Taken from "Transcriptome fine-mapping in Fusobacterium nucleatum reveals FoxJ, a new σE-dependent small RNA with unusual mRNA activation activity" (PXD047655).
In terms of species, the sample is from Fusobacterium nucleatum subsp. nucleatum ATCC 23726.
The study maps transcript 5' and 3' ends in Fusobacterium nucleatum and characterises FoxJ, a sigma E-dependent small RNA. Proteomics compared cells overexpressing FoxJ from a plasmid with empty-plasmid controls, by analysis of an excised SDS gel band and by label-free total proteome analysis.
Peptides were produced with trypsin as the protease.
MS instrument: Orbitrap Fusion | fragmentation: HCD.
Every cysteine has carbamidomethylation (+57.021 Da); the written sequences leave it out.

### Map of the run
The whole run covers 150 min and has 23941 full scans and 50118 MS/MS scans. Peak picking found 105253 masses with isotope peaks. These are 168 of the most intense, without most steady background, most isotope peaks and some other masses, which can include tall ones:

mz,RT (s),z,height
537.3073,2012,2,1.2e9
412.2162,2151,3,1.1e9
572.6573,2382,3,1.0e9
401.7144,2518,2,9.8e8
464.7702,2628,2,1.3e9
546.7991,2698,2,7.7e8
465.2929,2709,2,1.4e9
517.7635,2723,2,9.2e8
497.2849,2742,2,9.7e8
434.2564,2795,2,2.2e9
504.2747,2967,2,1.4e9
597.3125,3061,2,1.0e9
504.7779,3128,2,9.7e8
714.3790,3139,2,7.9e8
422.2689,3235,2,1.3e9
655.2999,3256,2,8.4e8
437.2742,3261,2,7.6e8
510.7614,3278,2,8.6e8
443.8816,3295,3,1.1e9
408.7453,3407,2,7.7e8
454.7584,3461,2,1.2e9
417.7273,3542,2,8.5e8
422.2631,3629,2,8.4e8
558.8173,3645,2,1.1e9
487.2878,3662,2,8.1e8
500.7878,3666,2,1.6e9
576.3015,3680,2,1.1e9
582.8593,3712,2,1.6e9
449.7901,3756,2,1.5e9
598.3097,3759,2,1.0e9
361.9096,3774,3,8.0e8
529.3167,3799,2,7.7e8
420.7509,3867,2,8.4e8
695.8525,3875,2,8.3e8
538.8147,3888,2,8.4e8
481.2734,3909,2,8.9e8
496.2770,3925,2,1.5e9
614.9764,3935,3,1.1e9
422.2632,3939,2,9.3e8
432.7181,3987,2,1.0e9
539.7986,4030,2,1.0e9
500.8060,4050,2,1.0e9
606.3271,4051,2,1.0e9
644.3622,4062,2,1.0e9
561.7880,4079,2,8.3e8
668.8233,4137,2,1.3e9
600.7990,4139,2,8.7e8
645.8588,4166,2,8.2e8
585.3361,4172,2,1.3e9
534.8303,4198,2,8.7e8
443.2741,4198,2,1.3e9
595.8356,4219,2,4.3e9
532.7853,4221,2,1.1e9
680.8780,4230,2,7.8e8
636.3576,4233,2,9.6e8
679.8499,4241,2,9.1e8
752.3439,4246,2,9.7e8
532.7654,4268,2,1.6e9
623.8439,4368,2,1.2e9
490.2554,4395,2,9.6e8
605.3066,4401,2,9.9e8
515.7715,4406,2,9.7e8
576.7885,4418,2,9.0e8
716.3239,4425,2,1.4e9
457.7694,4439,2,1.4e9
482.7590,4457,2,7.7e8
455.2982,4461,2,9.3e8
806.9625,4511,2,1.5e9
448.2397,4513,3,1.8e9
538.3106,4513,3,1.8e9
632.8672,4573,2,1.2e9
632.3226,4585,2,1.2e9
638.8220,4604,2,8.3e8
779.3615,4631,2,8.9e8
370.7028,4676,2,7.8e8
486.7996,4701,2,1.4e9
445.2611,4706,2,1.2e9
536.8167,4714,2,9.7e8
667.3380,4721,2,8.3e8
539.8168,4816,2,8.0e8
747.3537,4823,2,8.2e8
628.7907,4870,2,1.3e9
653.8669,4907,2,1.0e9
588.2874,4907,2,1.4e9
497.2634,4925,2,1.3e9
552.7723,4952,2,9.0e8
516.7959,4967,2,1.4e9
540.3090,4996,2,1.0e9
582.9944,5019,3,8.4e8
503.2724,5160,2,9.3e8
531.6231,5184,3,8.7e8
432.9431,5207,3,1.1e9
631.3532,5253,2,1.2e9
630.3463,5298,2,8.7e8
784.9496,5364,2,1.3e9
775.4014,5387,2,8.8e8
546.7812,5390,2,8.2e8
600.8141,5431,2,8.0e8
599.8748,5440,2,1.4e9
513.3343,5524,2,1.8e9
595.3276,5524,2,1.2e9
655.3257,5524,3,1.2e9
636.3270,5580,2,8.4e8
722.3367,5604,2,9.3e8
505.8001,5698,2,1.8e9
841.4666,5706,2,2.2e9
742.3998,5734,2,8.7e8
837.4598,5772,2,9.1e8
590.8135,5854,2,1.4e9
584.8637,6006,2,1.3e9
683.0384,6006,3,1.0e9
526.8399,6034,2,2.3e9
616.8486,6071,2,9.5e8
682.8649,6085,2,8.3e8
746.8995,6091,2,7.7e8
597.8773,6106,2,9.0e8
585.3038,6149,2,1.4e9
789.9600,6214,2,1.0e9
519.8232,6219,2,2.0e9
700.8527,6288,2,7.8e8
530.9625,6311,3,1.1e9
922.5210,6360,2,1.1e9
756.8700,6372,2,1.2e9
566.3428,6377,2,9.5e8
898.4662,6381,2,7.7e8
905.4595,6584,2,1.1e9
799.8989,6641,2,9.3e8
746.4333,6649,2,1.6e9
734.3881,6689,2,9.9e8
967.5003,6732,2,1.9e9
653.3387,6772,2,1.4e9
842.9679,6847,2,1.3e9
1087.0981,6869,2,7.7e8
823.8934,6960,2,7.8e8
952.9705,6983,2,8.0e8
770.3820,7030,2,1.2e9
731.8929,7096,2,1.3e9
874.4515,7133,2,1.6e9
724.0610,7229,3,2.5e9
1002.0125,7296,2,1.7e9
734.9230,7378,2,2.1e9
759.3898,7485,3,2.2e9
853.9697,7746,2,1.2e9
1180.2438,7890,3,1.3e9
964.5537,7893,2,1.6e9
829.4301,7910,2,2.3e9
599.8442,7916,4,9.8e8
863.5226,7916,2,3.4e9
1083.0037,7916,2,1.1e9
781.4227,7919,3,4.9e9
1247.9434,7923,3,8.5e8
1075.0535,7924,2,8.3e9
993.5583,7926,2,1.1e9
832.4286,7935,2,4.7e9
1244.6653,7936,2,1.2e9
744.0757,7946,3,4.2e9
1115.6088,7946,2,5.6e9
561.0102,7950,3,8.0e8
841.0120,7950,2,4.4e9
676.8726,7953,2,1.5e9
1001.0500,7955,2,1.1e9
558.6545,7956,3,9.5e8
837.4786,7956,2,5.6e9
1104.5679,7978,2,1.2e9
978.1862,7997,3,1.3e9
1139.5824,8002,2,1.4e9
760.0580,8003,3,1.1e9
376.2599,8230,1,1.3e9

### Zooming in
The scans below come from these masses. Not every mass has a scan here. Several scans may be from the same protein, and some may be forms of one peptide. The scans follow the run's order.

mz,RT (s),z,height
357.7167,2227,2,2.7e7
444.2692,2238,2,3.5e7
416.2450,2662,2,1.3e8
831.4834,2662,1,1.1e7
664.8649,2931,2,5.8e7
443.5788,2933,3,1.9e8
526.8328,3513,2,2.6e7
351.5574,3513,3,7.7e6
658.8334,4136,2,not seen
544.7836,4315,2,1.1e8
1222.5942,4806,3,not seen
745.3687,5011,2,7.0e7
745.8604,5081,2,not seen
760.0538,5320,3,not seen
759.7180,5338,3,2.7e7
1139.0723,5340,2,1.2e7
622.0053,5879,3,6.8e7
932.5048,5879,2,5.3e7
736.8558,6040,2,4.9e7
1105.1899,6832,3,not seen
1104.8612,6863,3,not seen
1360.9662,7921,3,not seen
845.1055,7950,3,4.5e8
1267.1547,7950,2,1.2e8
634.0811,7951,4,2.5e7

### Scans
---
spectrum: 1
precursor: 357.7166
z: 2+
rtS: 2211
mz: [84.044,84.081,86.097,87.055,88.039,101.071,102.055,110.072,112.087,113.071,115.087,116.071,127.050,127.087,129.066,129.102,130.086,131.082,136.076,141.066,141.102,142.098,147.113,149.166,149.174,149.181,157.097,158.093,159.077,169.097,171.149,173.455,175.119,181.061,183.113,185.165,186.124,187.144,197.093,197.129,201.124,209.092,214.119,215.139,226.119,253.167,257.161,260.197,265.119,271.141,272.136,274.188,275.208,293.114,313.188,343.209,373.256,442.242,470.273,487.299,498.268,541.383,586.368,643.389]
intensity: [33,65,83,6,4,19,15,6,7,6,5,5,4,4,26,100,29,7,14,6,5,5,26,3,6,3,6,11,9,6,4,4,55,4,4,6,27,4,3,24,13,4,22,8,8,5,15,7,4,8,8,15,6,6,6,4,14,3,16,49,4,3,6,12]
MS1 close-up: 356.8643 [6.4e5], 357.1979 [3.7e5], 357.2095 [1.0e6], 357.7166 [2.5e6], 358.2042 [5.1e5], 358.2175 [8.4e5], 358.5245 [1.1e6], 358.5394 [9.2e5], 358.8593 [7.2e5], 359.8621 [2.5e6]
Assigned peaks: 87.055 is immonium N, 101.071 is a2, 112.087 is immonium R-NH3, 129.066 is b2, 158.093 is y1-NH3, 175.119 is y1, 257.161 is y2-NH3, 271.141 is int GVN, 274.188 is y2, 313.188 is int VNV, 373.256 is y3, 470.273 is y4-NH3, 487.299 is y4, 586.368 is y5, 643.389 is y6
Possible identities:
  AGVNVVR (almost certain)
Protein: Citrate lyase subunit beta (citE, D5RB16)

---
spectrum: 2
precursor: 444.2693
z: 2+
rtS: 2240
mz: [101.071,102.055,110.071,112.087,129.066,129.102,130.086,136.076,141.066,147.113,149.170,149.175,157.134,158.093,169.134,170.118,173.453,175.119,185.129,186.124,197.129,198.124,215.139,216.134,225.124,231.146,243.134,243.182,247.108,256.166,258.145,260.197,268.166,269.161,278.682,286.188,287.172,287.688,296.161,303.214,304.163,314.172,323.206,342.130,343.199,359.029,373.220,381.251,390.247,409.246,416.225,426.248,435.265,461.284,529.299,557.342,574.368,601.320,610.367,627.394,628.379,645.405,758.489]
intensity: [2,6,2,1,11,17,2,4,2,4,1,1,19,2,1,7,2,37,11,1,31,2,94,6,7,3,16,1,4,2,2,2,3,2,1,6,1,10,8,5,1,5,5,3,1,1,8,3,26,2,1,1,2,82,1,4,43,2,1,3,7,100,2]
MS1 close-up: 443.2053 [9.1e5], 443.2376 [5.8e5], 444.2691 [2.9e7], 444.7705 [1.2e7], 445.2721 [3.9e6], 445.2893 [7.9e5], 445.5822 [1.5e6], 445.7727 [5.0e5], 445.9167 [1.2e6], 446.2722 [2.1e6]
Assigned peaks: 102.055 is a1, 112.087 is immonium R-NH3, 157.134 is int IA-CO, 158.093 is y1-NH3, 175.119 is y1, 185.129 is int IA, 198.124 is int SK-H2O, 215.139 is a2, 216.134 is int SK, 225.124 is b2-H2O, 231.146 is y4^2+, 243.134 is b2, 256.166 is int ALA, 269.161 is int ASK-H2O, 278.682 is y5-H2O^2+, 286.188 is y2-NH3, 287.172 is int ASK, 287.688 is y5^2+, 296.161 is b3-H2O, 303.214 is y2, 314.172 is b3, 323.206 is y6^2+, 343.199 is int ALAS, 373.220 is y3-NH3, 390.247 is y3, 409.246 is b4-H2O, 435.265 is prec-H2O^2+, 461.284 is y4, 557.342 is y5-NH3, 574.368 is y5, 627.394 is y6-H2O, 628.379 is y6-NH3, 645.405 is y6, 758.489 is y7
Possible identities:
  EIALASKR (almost certain)
Protein: Citrate lyase subunit beta (citE, D5RB16)

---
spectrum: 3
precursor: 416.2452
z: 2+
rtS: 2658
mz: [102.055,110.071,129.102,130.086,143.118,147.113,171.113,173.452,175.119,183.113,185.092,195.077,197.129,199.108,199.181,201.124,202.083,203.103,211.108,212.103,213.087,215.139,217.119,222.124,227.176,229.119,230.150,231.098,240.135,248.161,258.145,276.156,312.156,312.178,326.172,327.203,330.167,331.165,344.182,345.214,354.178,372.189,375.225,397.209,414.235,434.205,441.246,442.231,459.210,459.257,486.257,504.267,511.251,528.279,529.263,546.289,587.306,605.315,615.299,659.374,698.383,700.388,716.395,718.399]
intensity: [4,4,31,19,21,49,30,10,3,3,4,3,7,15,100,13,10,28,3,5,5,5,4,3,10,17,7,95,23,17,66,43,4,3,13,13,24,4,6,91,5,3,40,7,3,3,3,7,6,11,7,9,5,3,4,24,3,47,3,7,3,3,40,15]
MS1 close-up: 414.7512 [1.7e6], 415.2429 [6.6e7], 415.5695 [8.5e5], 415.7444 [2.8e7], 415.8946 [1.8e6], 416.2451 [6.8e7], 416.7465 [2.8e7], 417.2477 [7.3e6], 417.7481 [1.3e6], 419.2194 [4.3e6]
Assigned peaks: 102.055 is immonium E, 129.102 is y1-H2O, 130.086 is y1-NH3, 147.113 is y1, 199.181 is a2, 227.176 is b2, 258.145 is y2-H2O, 276.156 is y2, 312.156 is int TEV-H2O, 326.172 is int ITE-H2O, 330.167 is int TEV, 344.182 is int ITE, 375.225 is y3, 459.210 is int TEVE, 486.257 is y4-H2O, 504.267 is y4, 587.306 is y5-H2O, 605.315 is y5, 700.388 is y6-H2O, 718.399 is y6
Possible identities:
  LITEVEK (almost certain)
Protein: Citrate lyase subunit beta (citE, D5RB16)
Probable co-eluting peptide: IGISNPTK (2+, m/z 415.24): 171.113 is b2, 248.161 is y2, 345.214 is y3, 459.257 is y4, 546.289 is y5, 659.374 is y6, 716.395 is y7

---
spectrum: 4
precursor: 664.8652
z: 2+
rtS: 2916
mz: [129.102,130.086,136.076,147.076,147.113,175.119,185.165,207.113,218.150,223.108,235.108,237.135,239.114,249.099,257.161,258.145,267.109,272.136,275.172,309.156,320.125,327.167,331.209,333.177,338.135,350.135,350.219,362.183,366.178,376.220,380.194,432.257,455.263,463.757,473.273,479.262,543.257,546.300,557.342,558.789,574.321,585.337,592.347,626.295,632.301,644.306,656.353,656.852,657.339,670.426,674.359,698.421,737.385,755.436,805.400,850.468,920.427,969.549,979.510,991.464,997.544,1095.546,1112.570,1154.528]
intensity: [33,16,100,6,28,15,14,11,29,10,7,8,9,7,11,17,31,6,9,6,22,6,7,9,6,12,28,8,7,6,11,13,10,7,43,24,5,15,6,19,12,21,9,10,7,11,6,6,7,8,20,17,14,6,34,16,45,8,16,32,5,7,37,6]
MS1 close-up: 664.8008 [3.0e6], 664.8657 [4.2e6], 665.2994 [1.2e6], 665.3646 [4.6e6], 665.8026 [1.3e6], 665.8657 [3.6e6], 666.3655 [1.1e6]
Assigned peaks: 129.102 is y1-H2O, 130.086 is y1-NH3, 136.076 is immonium Y, 147.113 is y1, 185.165 is a2, 257.161 is y2-H2O, 258.145 is y2-NH3, 275.172 is y2, 309.156 is int PTQ-H2O, 327.167 is int PTQ, 350.219 is b3, 362.183 is int HEI-H2O, 366.178 is int VHE, 376.220 is y3, 380.194 is int HEI, 455.263 is y4-H2O, 473.273 is y4, 479.262 is b4, 543.257 is int HEIY, 558.789 is y9^2+, 574.321 is y5, 592.347 is b5, 656.353 is prec-NH3^2+, 656.852 is prec-NH3^2+ iso1, 737.385 is y6, 850.468 is y7, 979.510 is y8
Possible identities:
  IVHEIYTPTQK (almost certain)
Protein: Citrate lyase subunit beta (citE, D5RB16)
Probable co-eluting peptide: SSYADMQNTGVR (2+, m/z 664.80): 175.119 is y1, 331.209 is y3, 338.135 is b3, 432.257 is y4, 546.300 is y5, 674.359 is y6, 805.400 is y7, 920.427 is y8, 991.464 is y9, 1154.528 is y10

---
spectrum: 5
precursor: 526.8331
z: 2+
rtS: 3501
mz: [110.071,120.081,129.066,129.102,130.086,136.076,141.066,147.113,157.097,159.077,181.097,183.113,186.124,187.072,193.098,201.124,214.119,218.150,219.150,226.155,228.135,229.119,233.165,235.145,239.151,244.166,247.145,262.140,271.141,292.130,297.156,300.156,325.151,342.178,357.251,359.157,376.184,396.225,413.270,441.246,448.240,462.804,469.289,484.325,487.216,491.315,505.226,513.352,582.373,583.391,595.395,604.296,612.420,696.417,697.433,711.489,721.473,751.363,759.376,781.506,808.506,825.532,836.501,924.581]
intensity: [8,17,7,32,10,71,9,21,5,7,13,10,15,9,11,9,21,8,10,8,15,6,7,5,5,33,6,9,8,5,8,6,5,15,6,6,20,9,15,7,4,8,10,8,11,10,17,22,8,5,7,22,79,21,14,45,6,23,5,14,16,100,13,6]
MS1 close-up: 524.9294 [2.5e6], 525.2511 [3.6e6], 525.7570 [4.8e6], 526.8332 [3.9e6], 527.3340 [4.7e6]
Against scan 1, this peptide measures about 338.23 Da heavier. Shared peaks include that scan's b2. Moved by the same mass: that scan's y1 to 513.352 (y4 here), y2 to 612.420 (y5 here), y3 to 711.489 (y6 here), y4 to 825.532 (y7 here).
Assigned peaks: 129.066 is b2, 129.102 is y1-H2O, 130.086 is y1-NH3, 147.113 is y1, 157.097 is int GV, 186.124 is int VN-CO, 214.119 is int VN, 226.155 is y2-H2O, 228.135 is b3, 244.166 is y2, 271.141 is int GVN, 325.151 is b4-NH3, 342.178 is b4, 357.251 is y3, 413.270 is y7^2+, 441.246 is b5, 462.804 is y8^2+, 469.289 is int NVVR, 491.315 is y9^2+, 513.352 is y4, 595.395 is y5-NH3, 612.420 is y5, 696.417 is b7, 711.489 is y6, 808.506 is y7-NH3, 825.532 is y7
Possible identities:
  AGVNVVRLPK (almost certain)
Protein: Citrate lyase subunit beta (citE, D5RB16)

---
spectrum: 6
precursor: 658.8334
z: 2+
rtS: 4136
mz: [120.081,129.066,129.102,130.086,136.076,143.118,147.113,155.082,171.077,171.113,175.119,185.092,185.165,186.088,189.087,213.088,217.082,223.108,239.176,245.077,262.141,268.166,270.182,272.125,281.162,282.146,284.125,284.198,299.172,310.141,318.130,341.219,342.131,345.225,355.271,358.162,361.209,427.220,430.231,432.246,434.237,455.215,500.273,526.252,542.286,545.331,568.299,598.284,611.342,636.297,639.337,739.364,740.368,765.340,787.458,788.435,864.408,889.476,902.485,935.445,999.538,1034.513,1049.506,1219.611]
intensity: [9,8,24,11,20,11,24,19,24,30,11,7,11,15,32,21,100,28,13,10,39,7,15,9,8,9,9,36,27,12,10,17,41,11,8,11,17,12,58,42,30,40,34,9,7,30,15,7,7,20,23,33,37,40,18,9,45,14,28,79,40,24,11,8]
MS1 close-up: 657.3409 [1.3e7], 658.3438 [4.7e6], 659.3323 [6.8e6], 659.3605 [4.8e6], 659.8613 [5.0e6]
Assigned peaks: 129.102 is y1-H2O, 130.086 is y1-NH3, 147.113 is y1, 189.087 is a2, 217.082 is b2, 262.141 is y2, 284.198 is int IAV, 318.130 is b3, 342.131 is int PDE, 358.162 is int DEI, 361.209 is y3, 432.246 is y4, 455.215 is int PDEI, 500.273 is y9^2+, 542.286 is y10-NH3^2+, 545.331 is y5, 568.299 is int PDEII, 639.337 is int PDEIIA, 787.458 is y7, 902.485 is y8, 999.538 is y9
Possible identities:
  TDTPDEIIAVDK (almost certain)
Protein: Citrate lyase subunit beta (citE, D5RB16)

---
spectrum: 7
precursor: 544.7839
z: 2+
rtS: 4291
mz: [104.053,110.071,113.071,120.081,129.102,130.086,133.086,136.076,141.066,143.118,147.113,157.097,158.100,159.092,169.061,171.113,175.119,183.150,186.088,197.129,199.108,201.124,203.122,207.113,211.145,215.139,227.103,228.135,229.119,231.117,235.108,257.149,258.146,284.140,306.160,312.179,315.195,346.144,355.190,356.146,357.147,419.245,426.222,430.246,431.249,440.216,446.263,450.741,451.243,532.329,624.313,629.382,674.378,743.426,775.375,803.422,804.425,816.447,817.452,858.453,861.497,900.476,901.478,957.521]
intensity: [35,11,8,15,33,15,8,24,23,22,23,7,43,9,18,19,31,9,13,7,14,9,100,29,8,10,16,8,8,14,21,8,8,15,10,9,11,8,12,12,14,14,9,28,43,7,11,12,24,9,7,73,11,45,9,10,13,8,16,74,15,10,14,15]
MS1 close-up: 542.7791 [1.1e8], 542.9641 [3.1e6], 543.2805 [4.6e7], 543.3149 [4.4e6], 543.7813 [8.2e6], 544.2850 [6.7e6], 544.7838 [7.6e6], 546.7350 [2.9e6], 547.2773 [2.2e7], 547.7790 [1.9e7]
Assigned peaks: 104.053 is immonium M, 175.119 is y1, 203.122 is a2, 231.117 is b2, 306.160 is y2, 315.195 is y5^2+, 346.144 is b3, 419.245 is y3, 440.216 is int DNPI, 532.329 is y4, 629.382 is y5, 743.426 is y6, 858.453 is y7, 957.521 is y8
Possible identities:
  MVDNPIIMR (almost certain)
Protein: Citrate lyase subunit beta (citE, D5RB16)

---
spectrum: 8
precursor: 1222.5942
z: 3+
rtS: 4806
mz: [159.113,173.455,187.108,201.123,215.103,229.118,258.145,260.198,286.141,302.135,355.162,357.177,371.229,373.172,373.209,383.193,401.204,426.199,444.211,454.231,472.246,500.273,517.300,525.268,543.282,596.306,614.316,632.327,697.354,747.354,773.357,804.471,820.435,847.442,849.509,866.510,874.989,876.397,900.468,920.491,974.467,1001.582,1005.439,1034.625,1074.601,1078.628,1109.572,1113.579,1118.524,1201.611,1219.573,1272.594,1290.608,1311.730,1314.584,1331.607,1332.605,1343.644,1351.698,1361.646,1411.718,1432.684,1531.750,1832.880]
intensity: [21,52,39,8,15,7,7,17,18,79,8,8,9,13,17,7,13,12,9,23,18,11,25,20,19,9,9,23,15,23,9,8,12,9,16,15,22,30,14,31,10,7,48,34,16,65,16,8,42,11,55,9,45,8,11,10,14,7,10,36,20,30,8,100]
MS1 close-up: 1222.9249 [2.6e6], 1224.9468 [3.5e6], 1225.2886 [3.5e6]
Assigned peaks: none
Possible identities: no peptide assigned

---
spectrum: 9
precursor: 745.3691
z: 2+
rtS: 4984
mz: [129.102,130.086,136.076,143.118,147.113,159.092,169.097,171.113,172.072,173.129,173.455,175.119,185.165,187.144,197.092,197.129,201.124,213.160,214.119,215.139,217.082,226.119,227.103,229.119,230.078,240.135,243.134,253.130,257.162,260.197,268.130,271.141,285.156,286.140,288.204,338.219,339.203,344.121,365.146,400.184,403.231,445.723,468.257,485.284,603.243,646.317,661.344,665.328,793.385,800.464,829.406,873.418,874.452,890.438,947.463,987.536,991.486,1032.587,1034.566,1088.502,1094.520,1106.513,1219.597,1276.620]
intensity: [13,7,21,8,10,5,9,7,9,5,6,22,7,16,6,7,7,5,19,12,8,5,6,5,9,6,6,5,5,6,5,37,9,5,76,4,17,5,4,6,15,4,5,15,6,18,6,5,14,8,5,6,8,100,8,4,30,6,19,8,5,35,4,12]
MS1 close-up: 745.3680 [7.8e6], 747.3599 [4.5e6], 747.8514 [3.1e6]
Assigned peaks: 143.118 is int GL-CO, 171.113 is int GL, 172.072 is int NG, 175.119 is y1, 197.092 is b2-NH3, 201.124 is int LD-CO, 214.119 is b2, 217.082 is int DT, 229.119 is int LD, 253.130 is b3-H2O, 271.141 is b3, 285.156 is int NGL, 286.140 is int GLD, 288.204 is y2, 400.184 is int NGLD, 403.231 is y3, 445.723 is y8^2+, 603.243 is int PFGADD, 646.317 is y6, 793.385 is y7, 873.418 is y8-NH3, 890.438 is y8, 991.486 is y9, 1088.502 is y10-H2O, 1106.513 is y10, 1219.597 is y11, 1276.620 is y12
Possible identities:
  VNGLDTPFGADDIR (almost certain)
Protein: Citrate lyase subunit beta (citE, D5RB16)

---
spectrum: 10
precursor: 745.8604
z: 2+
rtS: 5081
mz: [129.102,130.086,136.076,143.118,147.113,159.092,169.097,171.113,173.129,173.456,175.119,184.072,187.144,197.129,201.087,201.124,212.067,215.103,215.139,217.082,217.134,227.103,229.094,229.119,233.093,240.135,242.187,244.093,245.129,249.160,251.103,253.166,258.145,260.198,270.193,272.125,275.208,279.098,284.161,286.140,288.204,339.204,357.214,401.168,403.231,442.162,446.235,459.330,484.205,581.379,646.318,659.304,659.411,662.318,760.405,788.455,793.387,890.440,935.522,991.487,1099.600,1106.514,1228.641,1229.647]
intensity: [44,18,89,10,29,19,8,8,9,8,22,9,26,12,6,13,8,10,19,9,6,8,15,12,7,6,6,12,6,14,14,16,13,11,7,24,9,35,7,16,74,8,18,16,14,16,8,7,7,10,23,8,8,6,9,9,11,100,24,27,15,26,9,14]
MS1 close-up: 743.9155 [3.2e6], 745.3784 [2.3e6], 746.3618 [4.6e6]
Relative to scan 9, this peptide measures about 0.98 Da heavier. The peaks in common include scan 9's y1, y2, y3, y6, y7, y8, y9 and y10. Shifted by that mass: that scan's b2 to 215.103, b3 to 272.125.
Assigned peaks: 175.119 is y1, 215.103 is b2, 244.093 is int GAD, 270.193 is y2-H2O, 272.125 is b3, 286.140 is int N(deam)GL, 288.204 is y2, 401.168 is int N(deam)GLD, 403.231 is y3, 646.318 is y6, 793.387 is y7, 890.440 is y8, 991.487 is y9, 1106.514 is y10
Possible identities:
  VN(deam)GLDTPFGADDIR (almost certain)
Protein: Citrate lyase subunit beta (citE, D5RB16)

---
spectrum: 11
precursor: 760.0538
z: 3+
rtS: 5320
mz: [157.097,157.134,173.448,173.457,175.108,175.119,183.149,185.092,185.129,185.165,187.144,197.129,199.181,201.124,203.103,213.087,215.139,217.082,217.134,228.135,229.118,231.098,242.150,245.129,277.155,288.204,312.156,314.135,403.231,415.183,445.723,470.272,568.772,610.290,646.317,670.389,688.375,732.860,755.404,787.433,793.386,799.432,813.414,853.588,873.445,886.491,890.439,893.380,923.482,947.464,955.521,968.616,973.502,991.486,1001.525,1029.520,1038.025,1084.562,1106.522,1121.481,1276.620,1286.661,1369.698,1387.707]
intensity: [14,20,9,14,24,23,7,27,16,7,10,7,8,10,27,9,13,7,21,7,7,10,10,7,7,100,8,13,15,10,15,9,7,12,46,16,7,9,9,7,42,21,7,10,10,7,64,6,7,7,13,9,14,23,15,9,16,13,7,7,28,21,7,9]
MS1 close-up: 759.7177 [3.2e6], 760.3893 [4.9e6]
Assigned peaks: 175.108 is a2, 175.119 is y1, 185.092 is b2-H2O, 201.124 is int TV, 203.103 is b2, 213.087 is int TE-H2O, 217.082 is int DT, 217.134 is int PF-CO, 229.118 is int LD, 231.098 is int TE, 245.129 is int PF, 288.204 is y2, 314.135 is b3-H2O, 403.231 is y3, 415.183 is b4-H2O, 445.723 is y8^2+, 470.272 is int VRVN(deam), 646.317 is y6, 787.433 is b7, 793.386 is y7, 873.445 is y16^2+, 890.439 is y8, 973.502 is y18^2+, 991.486 is y9, 1001.525 is b9, 1029.520 is y19-NH3^2+, 1038.025 is y19^2+, 1106.522 is y10, 1276.620 is y12, 1286.661 is b12, 1369.698 is b13-H2O, 1387.707 is b13
Possible identities:
  TTETVVRVN(deam)GLDTPFGADDIR isolated at M+1 (highly likely)
Protein: Citrate lyase subunit beta (citE, D5RB16)

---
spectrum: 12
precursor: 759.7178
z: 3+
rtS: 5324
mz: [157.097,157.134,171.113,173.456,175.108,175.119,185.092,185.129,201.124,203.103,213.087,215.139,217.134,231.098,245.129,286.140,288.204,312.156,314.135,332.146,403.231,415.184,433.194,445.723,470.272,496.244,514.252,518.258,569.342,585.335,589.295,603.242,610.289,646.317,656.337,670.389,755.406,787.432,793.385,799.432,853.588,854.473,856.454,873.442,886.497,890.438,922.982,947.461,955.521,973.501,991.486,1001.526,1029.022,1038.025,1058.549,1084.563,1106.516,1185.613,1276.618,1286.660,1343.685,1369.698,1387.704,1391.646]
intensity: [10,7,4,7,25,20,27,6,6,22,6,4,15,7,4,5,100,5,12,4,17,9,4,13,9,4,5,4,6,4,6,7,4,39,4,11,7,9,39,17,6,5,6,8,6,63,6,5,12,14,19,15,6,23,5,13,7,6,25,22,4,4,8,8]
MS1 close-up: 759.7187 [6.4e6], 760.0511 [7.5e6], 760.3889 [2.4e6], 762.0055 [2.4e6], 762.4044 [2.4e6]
Compared with scan 10, this peptide measures about 786.43 Da heavier. Shared peaks include that scan's y1, y2, y3, y6, y7, y8, y9 and y10. Shifted by that mass: scan 10's b2 to 1001.526 (b9 here), b3 to 1058.549 (b10 here).
Assigned peaks: 171.113 is int GL, 175.108 is a2, 175.119 is y1, 185.092 is b2-H2O, 201.124 is int TV, 203.103 is b2, 213.087 is int TE-H2O, 217.134 is int PF-CO, 231.098 is int TE, 245.129 is int PF, 286.140 is int N(deam)GL, 288.204 is y2, 314.135 is b3-H2O, 332.146 is b3, 403.231 is y3, 415.184 is b4-H2O, 433.194 is b4, 445.723 is y8^2+, 470.272 is int VRVN(deam), 496.244 is y9^2+, 514.252 is b5-H2O, 518.258 is y4, 589.295 is y5, 603.242 is int PFGADD, 646.317 is y6, 787.432 is b7, 793.385 is y7, 873.442 is y16^2+, 886.497 is b8, 890.438 is y8, 922.982 is y17^2+, 973.501 is y18^2+, 991.486 is y9, 1001.526 is b9, 1029.022 is y19-H2O^2+, 1038.025 is y19^2+, 1058.549 is b10, 1106.516 is y10, 1276.618 is y12, 1286.660 is b12, 1369.698 is b13-H2O, 1387.704 is b13, 1391.646 is y13
Possible identities:
  TTETVVRVN(deam)GLDTPFGADDIR (almost certain)
Protein: Citrate lyase subunit beta (citE, D5RB16)

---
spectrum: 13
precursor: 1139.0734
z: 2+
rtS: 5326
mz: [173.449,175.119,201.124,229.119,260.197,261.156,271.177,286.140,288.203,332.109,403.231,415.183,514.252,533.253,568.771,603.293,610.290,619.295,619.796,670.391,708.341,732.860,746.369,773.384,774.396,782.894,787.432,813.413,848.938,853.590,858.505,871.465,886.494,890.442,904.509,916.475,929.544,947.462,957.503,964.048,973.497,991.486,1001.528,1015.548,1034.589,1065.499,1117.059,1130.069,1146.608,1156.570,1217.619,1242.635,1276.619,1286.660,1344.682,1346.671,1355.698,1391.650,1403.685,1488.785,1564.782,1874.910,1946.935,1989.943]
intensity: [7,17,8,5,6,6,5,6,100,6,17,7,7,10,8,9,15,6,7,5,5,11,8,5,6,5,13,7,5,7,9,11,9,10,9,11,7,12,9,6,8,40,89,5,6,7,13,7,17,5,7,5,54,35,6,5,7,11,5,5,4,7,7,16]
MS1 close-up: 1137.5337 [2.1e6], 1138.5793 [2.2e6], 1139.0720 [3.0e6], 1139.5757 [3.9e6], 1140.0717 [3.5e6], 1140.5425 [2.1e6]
The same neutral mass as scan 12, in a different charge state and at about the same time. The peaks in common include scan 12's y1, y2, y3, y8, y9, y12, y13 and y18^2+.
Assigned peaks: 175.119 is y1, 201.124 is int TV, 229.119 is int LD, 271.177 is y2-NH3, 286.140 is int N(deam)GL, 288.203 is y2, 403.231 is y3, 415.183 is b4-H2O, 514.252 is b5-H2O, 787.432 is b7, 858.505 is a8, 886.494 is b8, 890.442 is y8, 973.497 is y18^2+, 991.486 is y9, 1001.528 is b9, 1130.069 is prec-H2O^2+, 1276.619 is y12, 1286.660 is b12, 1391.650 is y13, 1874.910 is b18, 1989.943 is b19
Possible identities:
  TTETVVRVN(deam)GLDTPFGADDIR (almost certain)
Protein: Citrate lyase subunit beta (citE, D5RB16)

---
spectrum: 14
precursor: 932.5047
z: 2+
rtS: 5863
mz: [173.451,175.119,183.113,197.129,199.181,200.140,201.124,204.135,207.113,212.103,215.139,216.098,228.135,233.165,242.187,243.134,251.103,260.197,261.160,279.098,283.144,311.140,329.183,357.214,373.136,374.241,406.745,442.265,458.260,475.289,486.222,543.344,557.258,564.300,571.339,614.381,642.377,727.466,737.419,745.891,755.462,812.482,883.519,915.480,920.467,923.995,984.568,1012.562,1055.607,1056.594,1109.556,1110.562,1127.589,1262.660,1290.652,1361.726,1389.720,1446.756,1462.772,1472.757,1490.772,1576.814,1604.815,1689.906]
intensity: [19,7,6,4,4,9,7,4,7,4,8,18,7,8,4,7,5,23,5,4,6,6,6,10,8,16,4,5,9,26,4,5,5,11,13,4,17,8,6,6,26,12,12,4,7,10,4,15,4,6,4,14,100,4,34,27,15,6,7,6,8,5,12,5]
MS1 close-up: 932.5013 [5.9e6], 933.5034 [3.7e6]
Assigned peaks: 183.113 is int VT-H2O, 200.140 is int NL-CO, 201.124 is int VT, 216.098 is int TN, 228.135 is int NL, 242.187 is y2-H2O, 251.103 is int DY-CO, 260.197 is y2, 279.098 is int DY, 329.183 is int TNL, 357.214 is y3-NH3, 373.136 is int GAED, 374.241 is y3, 406.745 is b8^2+, 442.265 is b9^2+, 458.260 is b4, 475.289 is y4, 543.344 is a5, 564.300 is b11^2+, 571.339 is b5, 614.381 is a6, 642.377 is b6, 727.466 is a7, 737.419 is y6, 745.891 is b14^2+, 755.462 is b7, 812.482 is b8, 883.519 is b9, 923.995 is prec-NH3^2+, 984.568 is a10, 1012.562 is b10, 1109.556 is y10, 1110.562 is b11-NH3, 1127.589 is b11, 1262.660 is a12, 1290.652 is b12, 1361.726 is a13, 1389.720 is b13, 1446.756 is y14-NH3, 1462.772 is a14, 1472.757 is b14-H2O, 1490.772 is b14, 1576.814 is y15-H2O, 1604.815 is b15, 1689.906 is y16-H2O
Possible identities:
  RLMGIALGAEDYVTNLK (almost certain)
Protein: Citrate lyase subunit beta (citE, D5RB16)

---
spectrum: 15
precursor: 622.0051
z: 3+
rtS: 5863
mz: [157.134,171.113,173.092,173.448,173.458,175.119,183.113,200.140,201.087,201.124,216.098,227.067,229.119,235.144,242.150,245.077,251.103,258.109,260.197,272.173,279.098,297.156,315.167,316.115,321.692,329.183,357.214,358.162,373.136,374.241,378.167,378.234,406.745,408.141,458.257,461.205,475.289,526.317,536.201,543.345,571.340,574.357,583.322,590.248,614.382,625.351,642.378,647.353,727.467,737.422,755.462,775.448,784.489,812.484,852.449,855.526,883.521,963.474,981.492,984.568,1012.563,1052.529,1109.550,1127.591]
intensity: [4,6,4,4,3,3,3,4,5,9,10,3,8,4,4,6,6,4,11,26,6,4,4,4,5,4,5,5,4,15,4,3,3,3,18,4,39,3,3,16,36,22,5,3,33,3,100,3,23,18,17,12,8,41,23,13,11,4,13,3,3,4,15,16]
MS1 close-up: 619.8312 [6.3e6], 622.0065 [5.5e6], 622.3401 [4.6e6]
The same neutral mass as scan 14, in a different charge state and at about the same time. Recurring here: scan 14's b9, b10, b11, y2, y3, y4, y6 and y10.
Assigned peaks: 171.113 is int GI, 173.092 is int AE-CO, 201.087 is int AE, 201.124 is b3^2+, 216.098 is int TN, 227.067 is int ED-H2O, 242.150 is int GIA, 245.077 is int ED, 251.103 is int DY-CO, 258.109 is int GAE, 260.197 is y2, 279.098 is int DY, 297.156 is int VTN-H2O, 315.167 is int VTN, 316.115 is int AED, 321.692 is b6^2+, 329.183 is int TNL, 357.214 is y3-NH3, 373.136 is int GAED, 374.241 is y3, 378.167 is int DYV, 378.234 is b7^2+, 406.745 is b8^2+, 408.141 is int EDY, 458.257 is b4, 475.289 is y4, 543.345 is a5, 571.340 is b5, 574.357 is y5, 614.382 is a6, 625.351 is b6-NH3, 642.378 is b6, 727.467 is a7, 737.422 is y6, 755.462 is b7, 784.489 is a8, 812.484 is b8, 852.449 is y7, 855.526 is a9, 883.521 is b9, 963.474 is y8-H2O, 981.492 is y8, 984.568 is a10, 1012.563 is b10, 1052.529 is y9, 1109.550 is y10, 1127.591 is b11
Possible identities:
  RLMGIALGAEDYVTNLK (almost certain)
Protein: Citrate lyase subunit beta (citE, D5RB16)

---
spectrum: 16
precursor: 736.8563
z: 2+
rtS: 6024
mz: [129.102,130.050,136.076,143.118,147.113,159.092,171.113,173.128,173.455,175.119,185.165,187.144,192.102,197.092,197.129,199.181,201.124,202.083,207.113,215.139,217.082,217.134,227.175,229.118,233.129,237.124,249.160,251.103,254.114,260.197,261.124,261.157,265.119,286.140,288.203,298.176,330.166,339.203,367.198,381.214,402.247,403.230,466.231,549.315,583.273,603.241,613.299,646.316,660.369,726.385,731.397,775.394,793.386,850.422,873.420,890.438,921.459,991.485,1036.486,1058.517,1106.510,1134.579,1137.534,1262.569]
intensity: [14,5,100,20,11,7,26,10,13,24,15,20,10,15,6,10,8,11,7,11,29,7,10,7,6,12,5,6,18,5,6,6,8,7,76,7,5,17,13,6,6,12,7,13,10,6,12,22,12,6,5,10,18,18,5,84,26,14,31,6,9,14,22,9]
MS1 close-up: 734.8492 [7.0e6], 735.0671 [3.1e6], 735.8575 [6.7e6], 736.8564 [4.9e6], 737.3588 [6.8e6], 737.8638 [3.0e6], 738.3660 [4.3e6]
Against scan 9, the neutral mass is about 17.03 Da lighter. Recurring here: scan 9's y1, y2, y3, y6, y7, y8, y9 and y10. Shifted by that mass: scan 9's b2 to 197.092, b3 to 254.114.
Assigned peaks: 175.119 is y1, 197.092 is b2, 254.114 is b3, 286.140 is int GLD, 288.203 is y2, 330.166 is int LDT, 339.203 is a4, 367.198 is b4, 403.230 is y3, 583.273 is b6, 603.241 is int PFGADD, 646.316 is y6, 793.386 is y7, 890.438 is y8, 991.485 is y9, 1106.510 is y10
Possible identities:
  VN(-nh3)GLDTPFGADDIR (more likely than not)
Protein: Citrate lyase subunit beta (citE, D5RB16), if the peptide is right

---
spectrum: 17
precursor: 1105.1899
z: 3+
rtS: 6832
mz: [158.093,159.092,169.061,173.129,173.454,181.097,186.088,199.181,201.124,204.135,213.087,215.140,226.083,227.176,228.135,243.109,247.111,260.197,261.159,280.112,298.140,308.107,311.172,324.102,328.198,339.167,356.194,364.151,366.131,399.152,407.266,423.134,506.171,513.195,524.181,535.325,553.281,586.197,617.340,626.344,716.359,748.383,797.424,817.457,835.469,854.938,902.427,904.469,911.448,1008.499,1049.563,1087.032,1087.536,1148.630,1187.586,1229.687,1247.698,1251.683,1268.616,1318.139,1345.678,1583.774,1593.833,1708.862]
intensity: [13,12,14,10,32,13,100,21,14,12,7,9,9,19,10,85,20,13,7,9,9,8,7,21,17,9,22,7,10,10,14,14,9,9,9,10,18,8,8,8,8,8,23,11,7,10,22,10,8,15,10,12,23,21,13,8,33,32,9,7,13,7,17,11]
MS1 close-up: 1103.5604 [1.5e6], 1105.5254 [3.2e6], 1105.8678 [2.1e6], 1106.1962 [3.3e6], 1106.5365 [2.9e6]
Assigned peaks: 158.093 is a2, 169.061 is b2-NH3, 173.129 is int TV-CO, 186.088 is b2, 201.124 is int TV, 204.135 is y3^2+, 226.083 is b3-NH3, 228.135 is int NL, 243.109 is b3, 260.197 is y2, 261.159 is int FI, 280.112 is int CF-CO, 308.107 is int CF, 324.102 is int YC, 328.198 is a4, 339.167 is b4-NH3, 356.194 is b4, 364.151 is int FDT, 366.131 is int YSD, 407.266 is y3, 423.134 is int CFD, 524.181 is int CFDT, 535.325 is y4, 586.197 is int YCFD, 617.340 is y10-H2O^2+, 626.344 is y10^2+, 797.424 is y13^2+, 854.938 is y14^2+, 904.469 is y15^2+, 1087.032 is y18^2+, 1087.536 is y18^2+ iso1, 1251.683 is y10, 1318.139 is y22^2+, 1593.833 is y13, 1708.862 is y14
Possible identities:
  NAGIYCFDTVYSDVN(deam)NLDGFRQEVQFIK (highly likely)
Protein: Citrate lyase subunit beta (citE, D5RB16)

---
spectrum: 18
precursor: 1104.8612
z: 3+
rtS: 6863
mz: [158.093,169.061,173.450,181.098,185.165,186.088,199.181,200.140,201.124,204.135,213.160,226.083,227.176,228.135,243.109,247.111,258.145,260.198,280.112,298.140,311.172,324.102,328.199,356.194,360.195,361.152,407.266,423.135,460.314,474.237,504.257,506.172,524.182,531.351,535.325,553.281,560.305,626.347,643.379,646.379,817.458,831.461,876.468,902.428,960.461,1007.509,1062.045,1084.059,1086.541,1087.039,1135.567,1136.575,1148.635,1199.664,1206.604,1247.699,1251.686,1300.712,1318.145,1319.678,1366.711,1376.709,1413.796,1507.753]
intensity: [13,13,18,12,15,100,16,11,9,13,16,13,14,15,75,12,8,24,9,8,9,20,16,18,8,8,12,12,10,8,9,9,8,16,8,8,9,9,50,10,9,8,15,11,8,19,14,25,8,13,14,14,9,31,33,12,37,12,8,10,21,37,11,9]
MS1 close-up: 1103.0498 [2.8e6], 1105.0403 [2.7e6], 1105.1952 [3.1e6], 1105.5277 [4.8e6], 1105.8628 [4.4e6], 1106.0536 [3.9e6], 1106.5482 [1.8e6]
Relative to scan 17, this peptide measures about 0.99 Da lighter. The peaks in common include scan 17's b3, b4, y2, y3, y3^2+, y4, y10 and y10^2+. Moved by the same mass, divided by the ion's charge: scan 17's y18^2+ to 1086.541.
Assigned peaks: 158.093 is a2, 169.061 is b2-NH3, 186.088 is b2, 204.135 is y3^2+, 226.083 is b3-NH3, 243.109 is b3, 260.198 is y2, 328.199 is a4, 356.194 is b4, 407.266 is y3, 423.135 is int CFD, 524.182 is int CFDT, 535.325 is y4, 626.347 is y10^2+, 1086.541 is y18^2+, 1087.039 is y18^2+ iso1, 1251.686 is y10, 1366.711 is y11
Possible identities:
  NAGIYCFDTVYSDVNNLDGFRQEVQFIK (highly likely)
Protein: Citrate lyase subunit beta (citE, D5RB16)
Probable co-eluting peptide: LVM(ox)GGPMMGLAQMTEDATVIK (2+, m/z 1105.05): 213.160 is b2, 360.195 is b3, 460.314 is y4, 474.237 is b5, 531.351 is y5, 646.379 is y6, 876.468 is y8, 1007.509 is y9, 1135.567 is y10, 1206.604 is y11, 1376.709 is y13, 1507.753 is y14

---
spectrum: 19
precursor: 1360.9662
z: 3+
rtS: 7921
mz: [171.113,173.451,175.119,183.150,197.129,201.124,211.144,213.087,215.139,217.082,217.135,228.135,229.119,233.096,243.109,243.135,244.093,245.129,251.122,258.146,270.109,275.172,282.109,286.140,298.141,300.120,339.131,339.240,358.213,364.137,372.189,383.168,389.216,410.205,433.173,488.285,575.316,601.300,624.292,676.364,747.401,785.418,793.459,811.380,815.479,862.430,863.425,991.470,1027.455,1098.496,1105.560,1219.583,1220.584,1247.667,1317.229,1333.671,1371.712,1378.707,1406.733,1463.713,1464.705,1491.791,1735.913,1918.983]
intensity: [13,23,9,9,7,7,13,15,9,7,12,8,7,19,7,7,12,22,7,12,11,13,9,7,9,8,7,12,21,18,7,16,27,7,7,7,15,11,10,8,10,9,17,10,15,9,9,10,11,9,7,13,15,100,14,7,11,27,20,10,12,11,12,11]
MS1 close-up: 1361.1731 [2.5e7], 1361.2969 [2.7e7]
Assigned peaks: 233.096 is b2, 258.146 is y2-NH3, 270.109 is int GPD, 275.172 is y2, 282.109 is int PDS-H2O, 300.120 is int PDS, 358.213 is int FLP, 364.137 is b3, 372.189 is y3-NH3, 383.168 is int PGNN, 389.216 is y3, 433.173 is int YGPD, 488.285 is y4, 575.316 is y5, 624.292 is b5, 676.364 is y6, 747.401 is y7, 862.430 is y8, 863.425 is y8 iso1, 991.470 is y9, 1219.583 is y11, 1220.584 is y11 iso1, 1463.713 is y13, 1464.705 is y13 iso1
Possible identities:
  TMMFLPGNNPSMITDAYIYGPDSVMIDLEDATSVNQK isolated at M+2 (more likely than not)
  TMMFLPGN(deam)NPSMITDAYIYGPDSVMIDLEDATSVNQK isolated at M+1 (less likely)
  TMMFLPGNN(deam)PSMITDAYIYGPDSVMIDLEDATSVNQK isolated at M+1 (less likely)
Either deamidation, or the instrument picked a heavier isotope.
Protein: Citrate lyase subunit beta (citE, D5RB16)

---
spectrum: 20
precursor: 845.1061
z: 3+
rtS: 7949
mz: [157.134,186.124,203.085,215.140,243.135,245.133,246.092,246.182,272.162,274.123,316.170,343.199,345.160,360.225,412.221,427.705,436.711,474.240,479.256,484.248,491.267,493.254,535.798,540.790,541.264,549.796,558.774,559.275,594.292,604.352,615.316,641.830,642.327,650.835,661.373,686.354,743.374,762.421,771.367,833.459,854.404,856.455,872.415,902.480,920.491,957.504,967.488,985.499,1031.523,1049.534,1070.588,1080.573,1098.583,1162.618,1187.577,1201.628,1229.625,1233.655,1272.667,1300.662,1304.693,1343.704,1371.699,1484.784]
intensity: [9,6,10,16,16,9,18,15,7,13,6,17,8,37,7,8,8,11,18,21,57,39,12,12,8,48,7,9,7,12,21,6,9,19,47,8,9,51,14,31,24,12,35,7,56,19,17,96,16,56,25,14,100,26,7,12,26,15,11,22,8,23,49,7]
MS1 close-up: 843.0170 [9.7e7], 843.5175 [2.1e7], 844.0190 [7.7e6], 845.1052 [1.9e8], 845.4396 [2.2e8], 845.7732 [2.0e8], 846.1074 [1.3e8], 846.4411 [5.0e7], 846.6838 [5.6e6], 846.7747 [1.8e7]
Assigned peaks: 203.085 is int MA, 215.140 is a2, 243.135 is b2, 245.133 is int LM, 246.092 is int MN, 246.182 is y2, 272.162 is a3, 274.123 is int MAA, 316.170 is int LMA, 343.199 is y3-NH3, 345.160 is int MNV, 360.225 is y3, 427.705 is b8-H2O^2+, 436.711 is b8^2+, 474.240 is y4-NH3, 484.248 is b9-H2O^2+, 491.267 is y4, 493.254 is b9^2+, 540.790 is b10-H2O^2+, 549.796 is b10^2+, 604.352 is y5, 615.316 is b11^2+, 641.830 is b12-H2O^2+, 642.327 is b6, 650.835 is b12^2+, 661.373 is y6, 686.354 is b13^2+, 743.374 is a7, 762.421 is y7, 771.367 is b7, 833.459 is y8, 854.404 is b8-H2O, 872.415 is b8, 902.480 is y9-H2O, 920.491 is y9, 957.504 is a9, 967.488 is b9-H2O, 985.499 is b9, 1031.523 is y10-H2O, 1049.534 is y10, 1070.588 is a10, 1080.573 is b10-H2O, 1098.583 is b10, 1162.618 is y11, 1201.628 is a11, 1229.625 is b11, 1233.655 is y12, 1272.667 is a12, 1300.662 is b12, 1304.693 is y13, 1343.704 is a13, 1371.699 is b13, 1484.784 is b14
Possible identities:
  EIGREGETLLMAAIESATGIMNVK (almost certain)
Protein: Citrate lyase subunit beta (citE, D5RB16)

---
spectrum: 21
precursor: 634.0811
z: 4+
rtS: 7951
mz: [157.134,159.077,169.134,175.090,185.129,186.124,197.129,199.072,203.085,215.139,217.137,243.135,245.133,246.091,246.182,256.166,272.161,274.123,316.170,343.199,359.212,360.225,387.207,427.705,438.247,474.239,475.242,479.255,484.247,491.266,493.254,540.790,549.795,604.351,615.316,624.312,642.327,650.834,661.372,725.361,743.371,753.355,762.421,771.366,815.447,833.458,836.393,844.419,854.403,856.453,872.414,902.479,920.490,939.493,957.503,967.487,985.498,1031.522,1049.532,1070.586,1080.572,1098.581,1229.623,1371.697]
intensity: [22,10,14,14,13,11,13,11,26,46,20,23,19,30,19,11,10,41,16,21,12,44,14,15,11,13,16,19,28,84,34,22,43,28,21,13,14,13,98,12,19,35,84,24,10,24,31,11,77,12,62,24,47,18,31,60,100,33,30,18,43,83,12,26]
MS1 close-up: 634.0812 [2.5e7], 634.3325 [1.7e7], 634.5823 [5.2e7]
Same neutral mass as scan 20, in a different charge state and at about the same time. Recurring here: scan 20's y3, y4, y5, y6, y7, y8, y9 and y10.
Assigned peaks: 157.134 is int AI-CO, 159.077 is int SA, 175.090 is int MA-CO, 185.129 is int AI, 203.085 is int MA, 215.139 is a2, 217.137 is int LM-CO, 243.135 is b2, 245.133 is int LM, 246.091 is int MN, 246.182 is y2, 256.166 is int AAI, 272.161 is a3, 274.123 is int MAA, 316.170 is int LMA, 343.199 is y3-NH3, 360.225 is y3, 387.207 is int LMAA, 427.705 is b8-H2O^2+, 438.247 is b4-H2O, 474.239 is y4-NH3, 484.247 is b9-H2O^2+, 491.266 is y4, 493.254 is b9^2+, 540.790 is b10-H2O^2+, 549.795 is b10^2+, 604.351 is y5, 615.316 is b11^2+, 624.312 is b6-H2O, 642.327 is b6, 650.834 is b12^2+, 661.372 is y6, 743.371 is a7, 753.355 is b7-H2O, 762.421 is y7, 771.366 is b7, 815.447 is y8-H2O, 833.458 is y8, 844.419 is a8, 854.403 is b8-H2O, 872.414 is b8, 902.479 is y9-H2O, 920.490 is y9, 957.503 is a9, 967.487 is b9-H2O, 985.498 is b9, 1031.522 is y10-H2O, 1049.532 is y10, 1070.586 is a10, 1080.572 is b10-H2O, 1098.581 is b10, 1229.623 is b11, 1371.697 is b13
Possible identities:
  EIGREGETLLMAAIESATGIMNVK (almost certain)
Protein: Citrate lyase subunit beta (citE, D5RB16)

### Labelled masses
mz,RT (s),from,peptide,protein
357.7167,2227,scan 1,AGVNVVR,citE
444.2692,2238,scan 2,EIALASKR,citE
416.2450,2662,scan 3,LITEVEK,citE
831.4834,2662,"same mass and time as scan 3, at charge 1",LITEVEK,citE
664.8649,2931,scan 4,IVHEIYTPTQK,citE
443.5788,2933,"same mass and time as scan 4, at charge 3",IVHEIYTPTQK,citE
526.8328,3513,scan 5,AGVNVVRLPK,citE
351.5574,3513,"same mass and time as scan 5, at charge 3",AGVNVVRLPK,citE
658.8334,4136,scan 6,TDTPDEIIAVDK,citE
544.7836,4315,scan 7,MVDNPIIMR,citE
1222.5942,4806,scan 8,unknown,-
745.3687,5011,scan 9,VNGLDTPFGADDIR,citE
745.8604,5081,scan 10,VN(deam)GLDTPFGADDIR,citE
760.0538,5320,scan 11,TTETVVRVN(deam)GLDTPFGADDIR isolated at M+1,citE
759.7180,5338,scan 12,TTETVVRVN(deam)GLDTPFGADDIR,citE
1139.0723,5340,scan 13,TTETVVRVN(deam)GLDTPFGADDIR,citE
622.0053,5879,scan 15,RLMGIALGAEDYVTNLK,citE
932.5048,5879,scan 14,RLMGIALGAEDYVTNLK,citE
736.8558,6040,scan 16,VN(-nh3)GLDTPFGADDIR (uncertain),"citE, if the peptide is right"
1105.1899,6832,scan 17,NAGIYCFDTVYSDVN(deam)NLDGFRQEVQFIK,citE
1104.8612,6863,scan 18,NAGIYCFDTVYSDVNNLDGFRQEVQFIK,citE
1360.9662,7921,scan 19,TMMFLPGNNPSMITDAYIYGPDSVMIDLEDATSVNQK isolated at M+2 (uncertain),citE
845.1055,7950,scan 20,EIGREGETLLMAAIESATGIMNVK,citE
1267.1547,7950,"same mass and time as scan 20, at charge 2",EIGREGETLLMAAIESATGIMNVK,citE
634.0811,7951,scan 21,EIGREGETLLMAAIESATGIMNVK,citE

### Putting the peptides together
- Scans 1, 2, 3, 4, 5, 6, 7, 9, 10, 11, 12, 13, 14, 15, 17, 18, 19, 20 and 21: 13 peptides of Citrate lyase subunit beta (citE, D5RB16). These scans cover residues 10-46, 64-84, 89-165, 188-215, 232-242 and 271-279 of its 296 residues. Scan 16 may belong here too.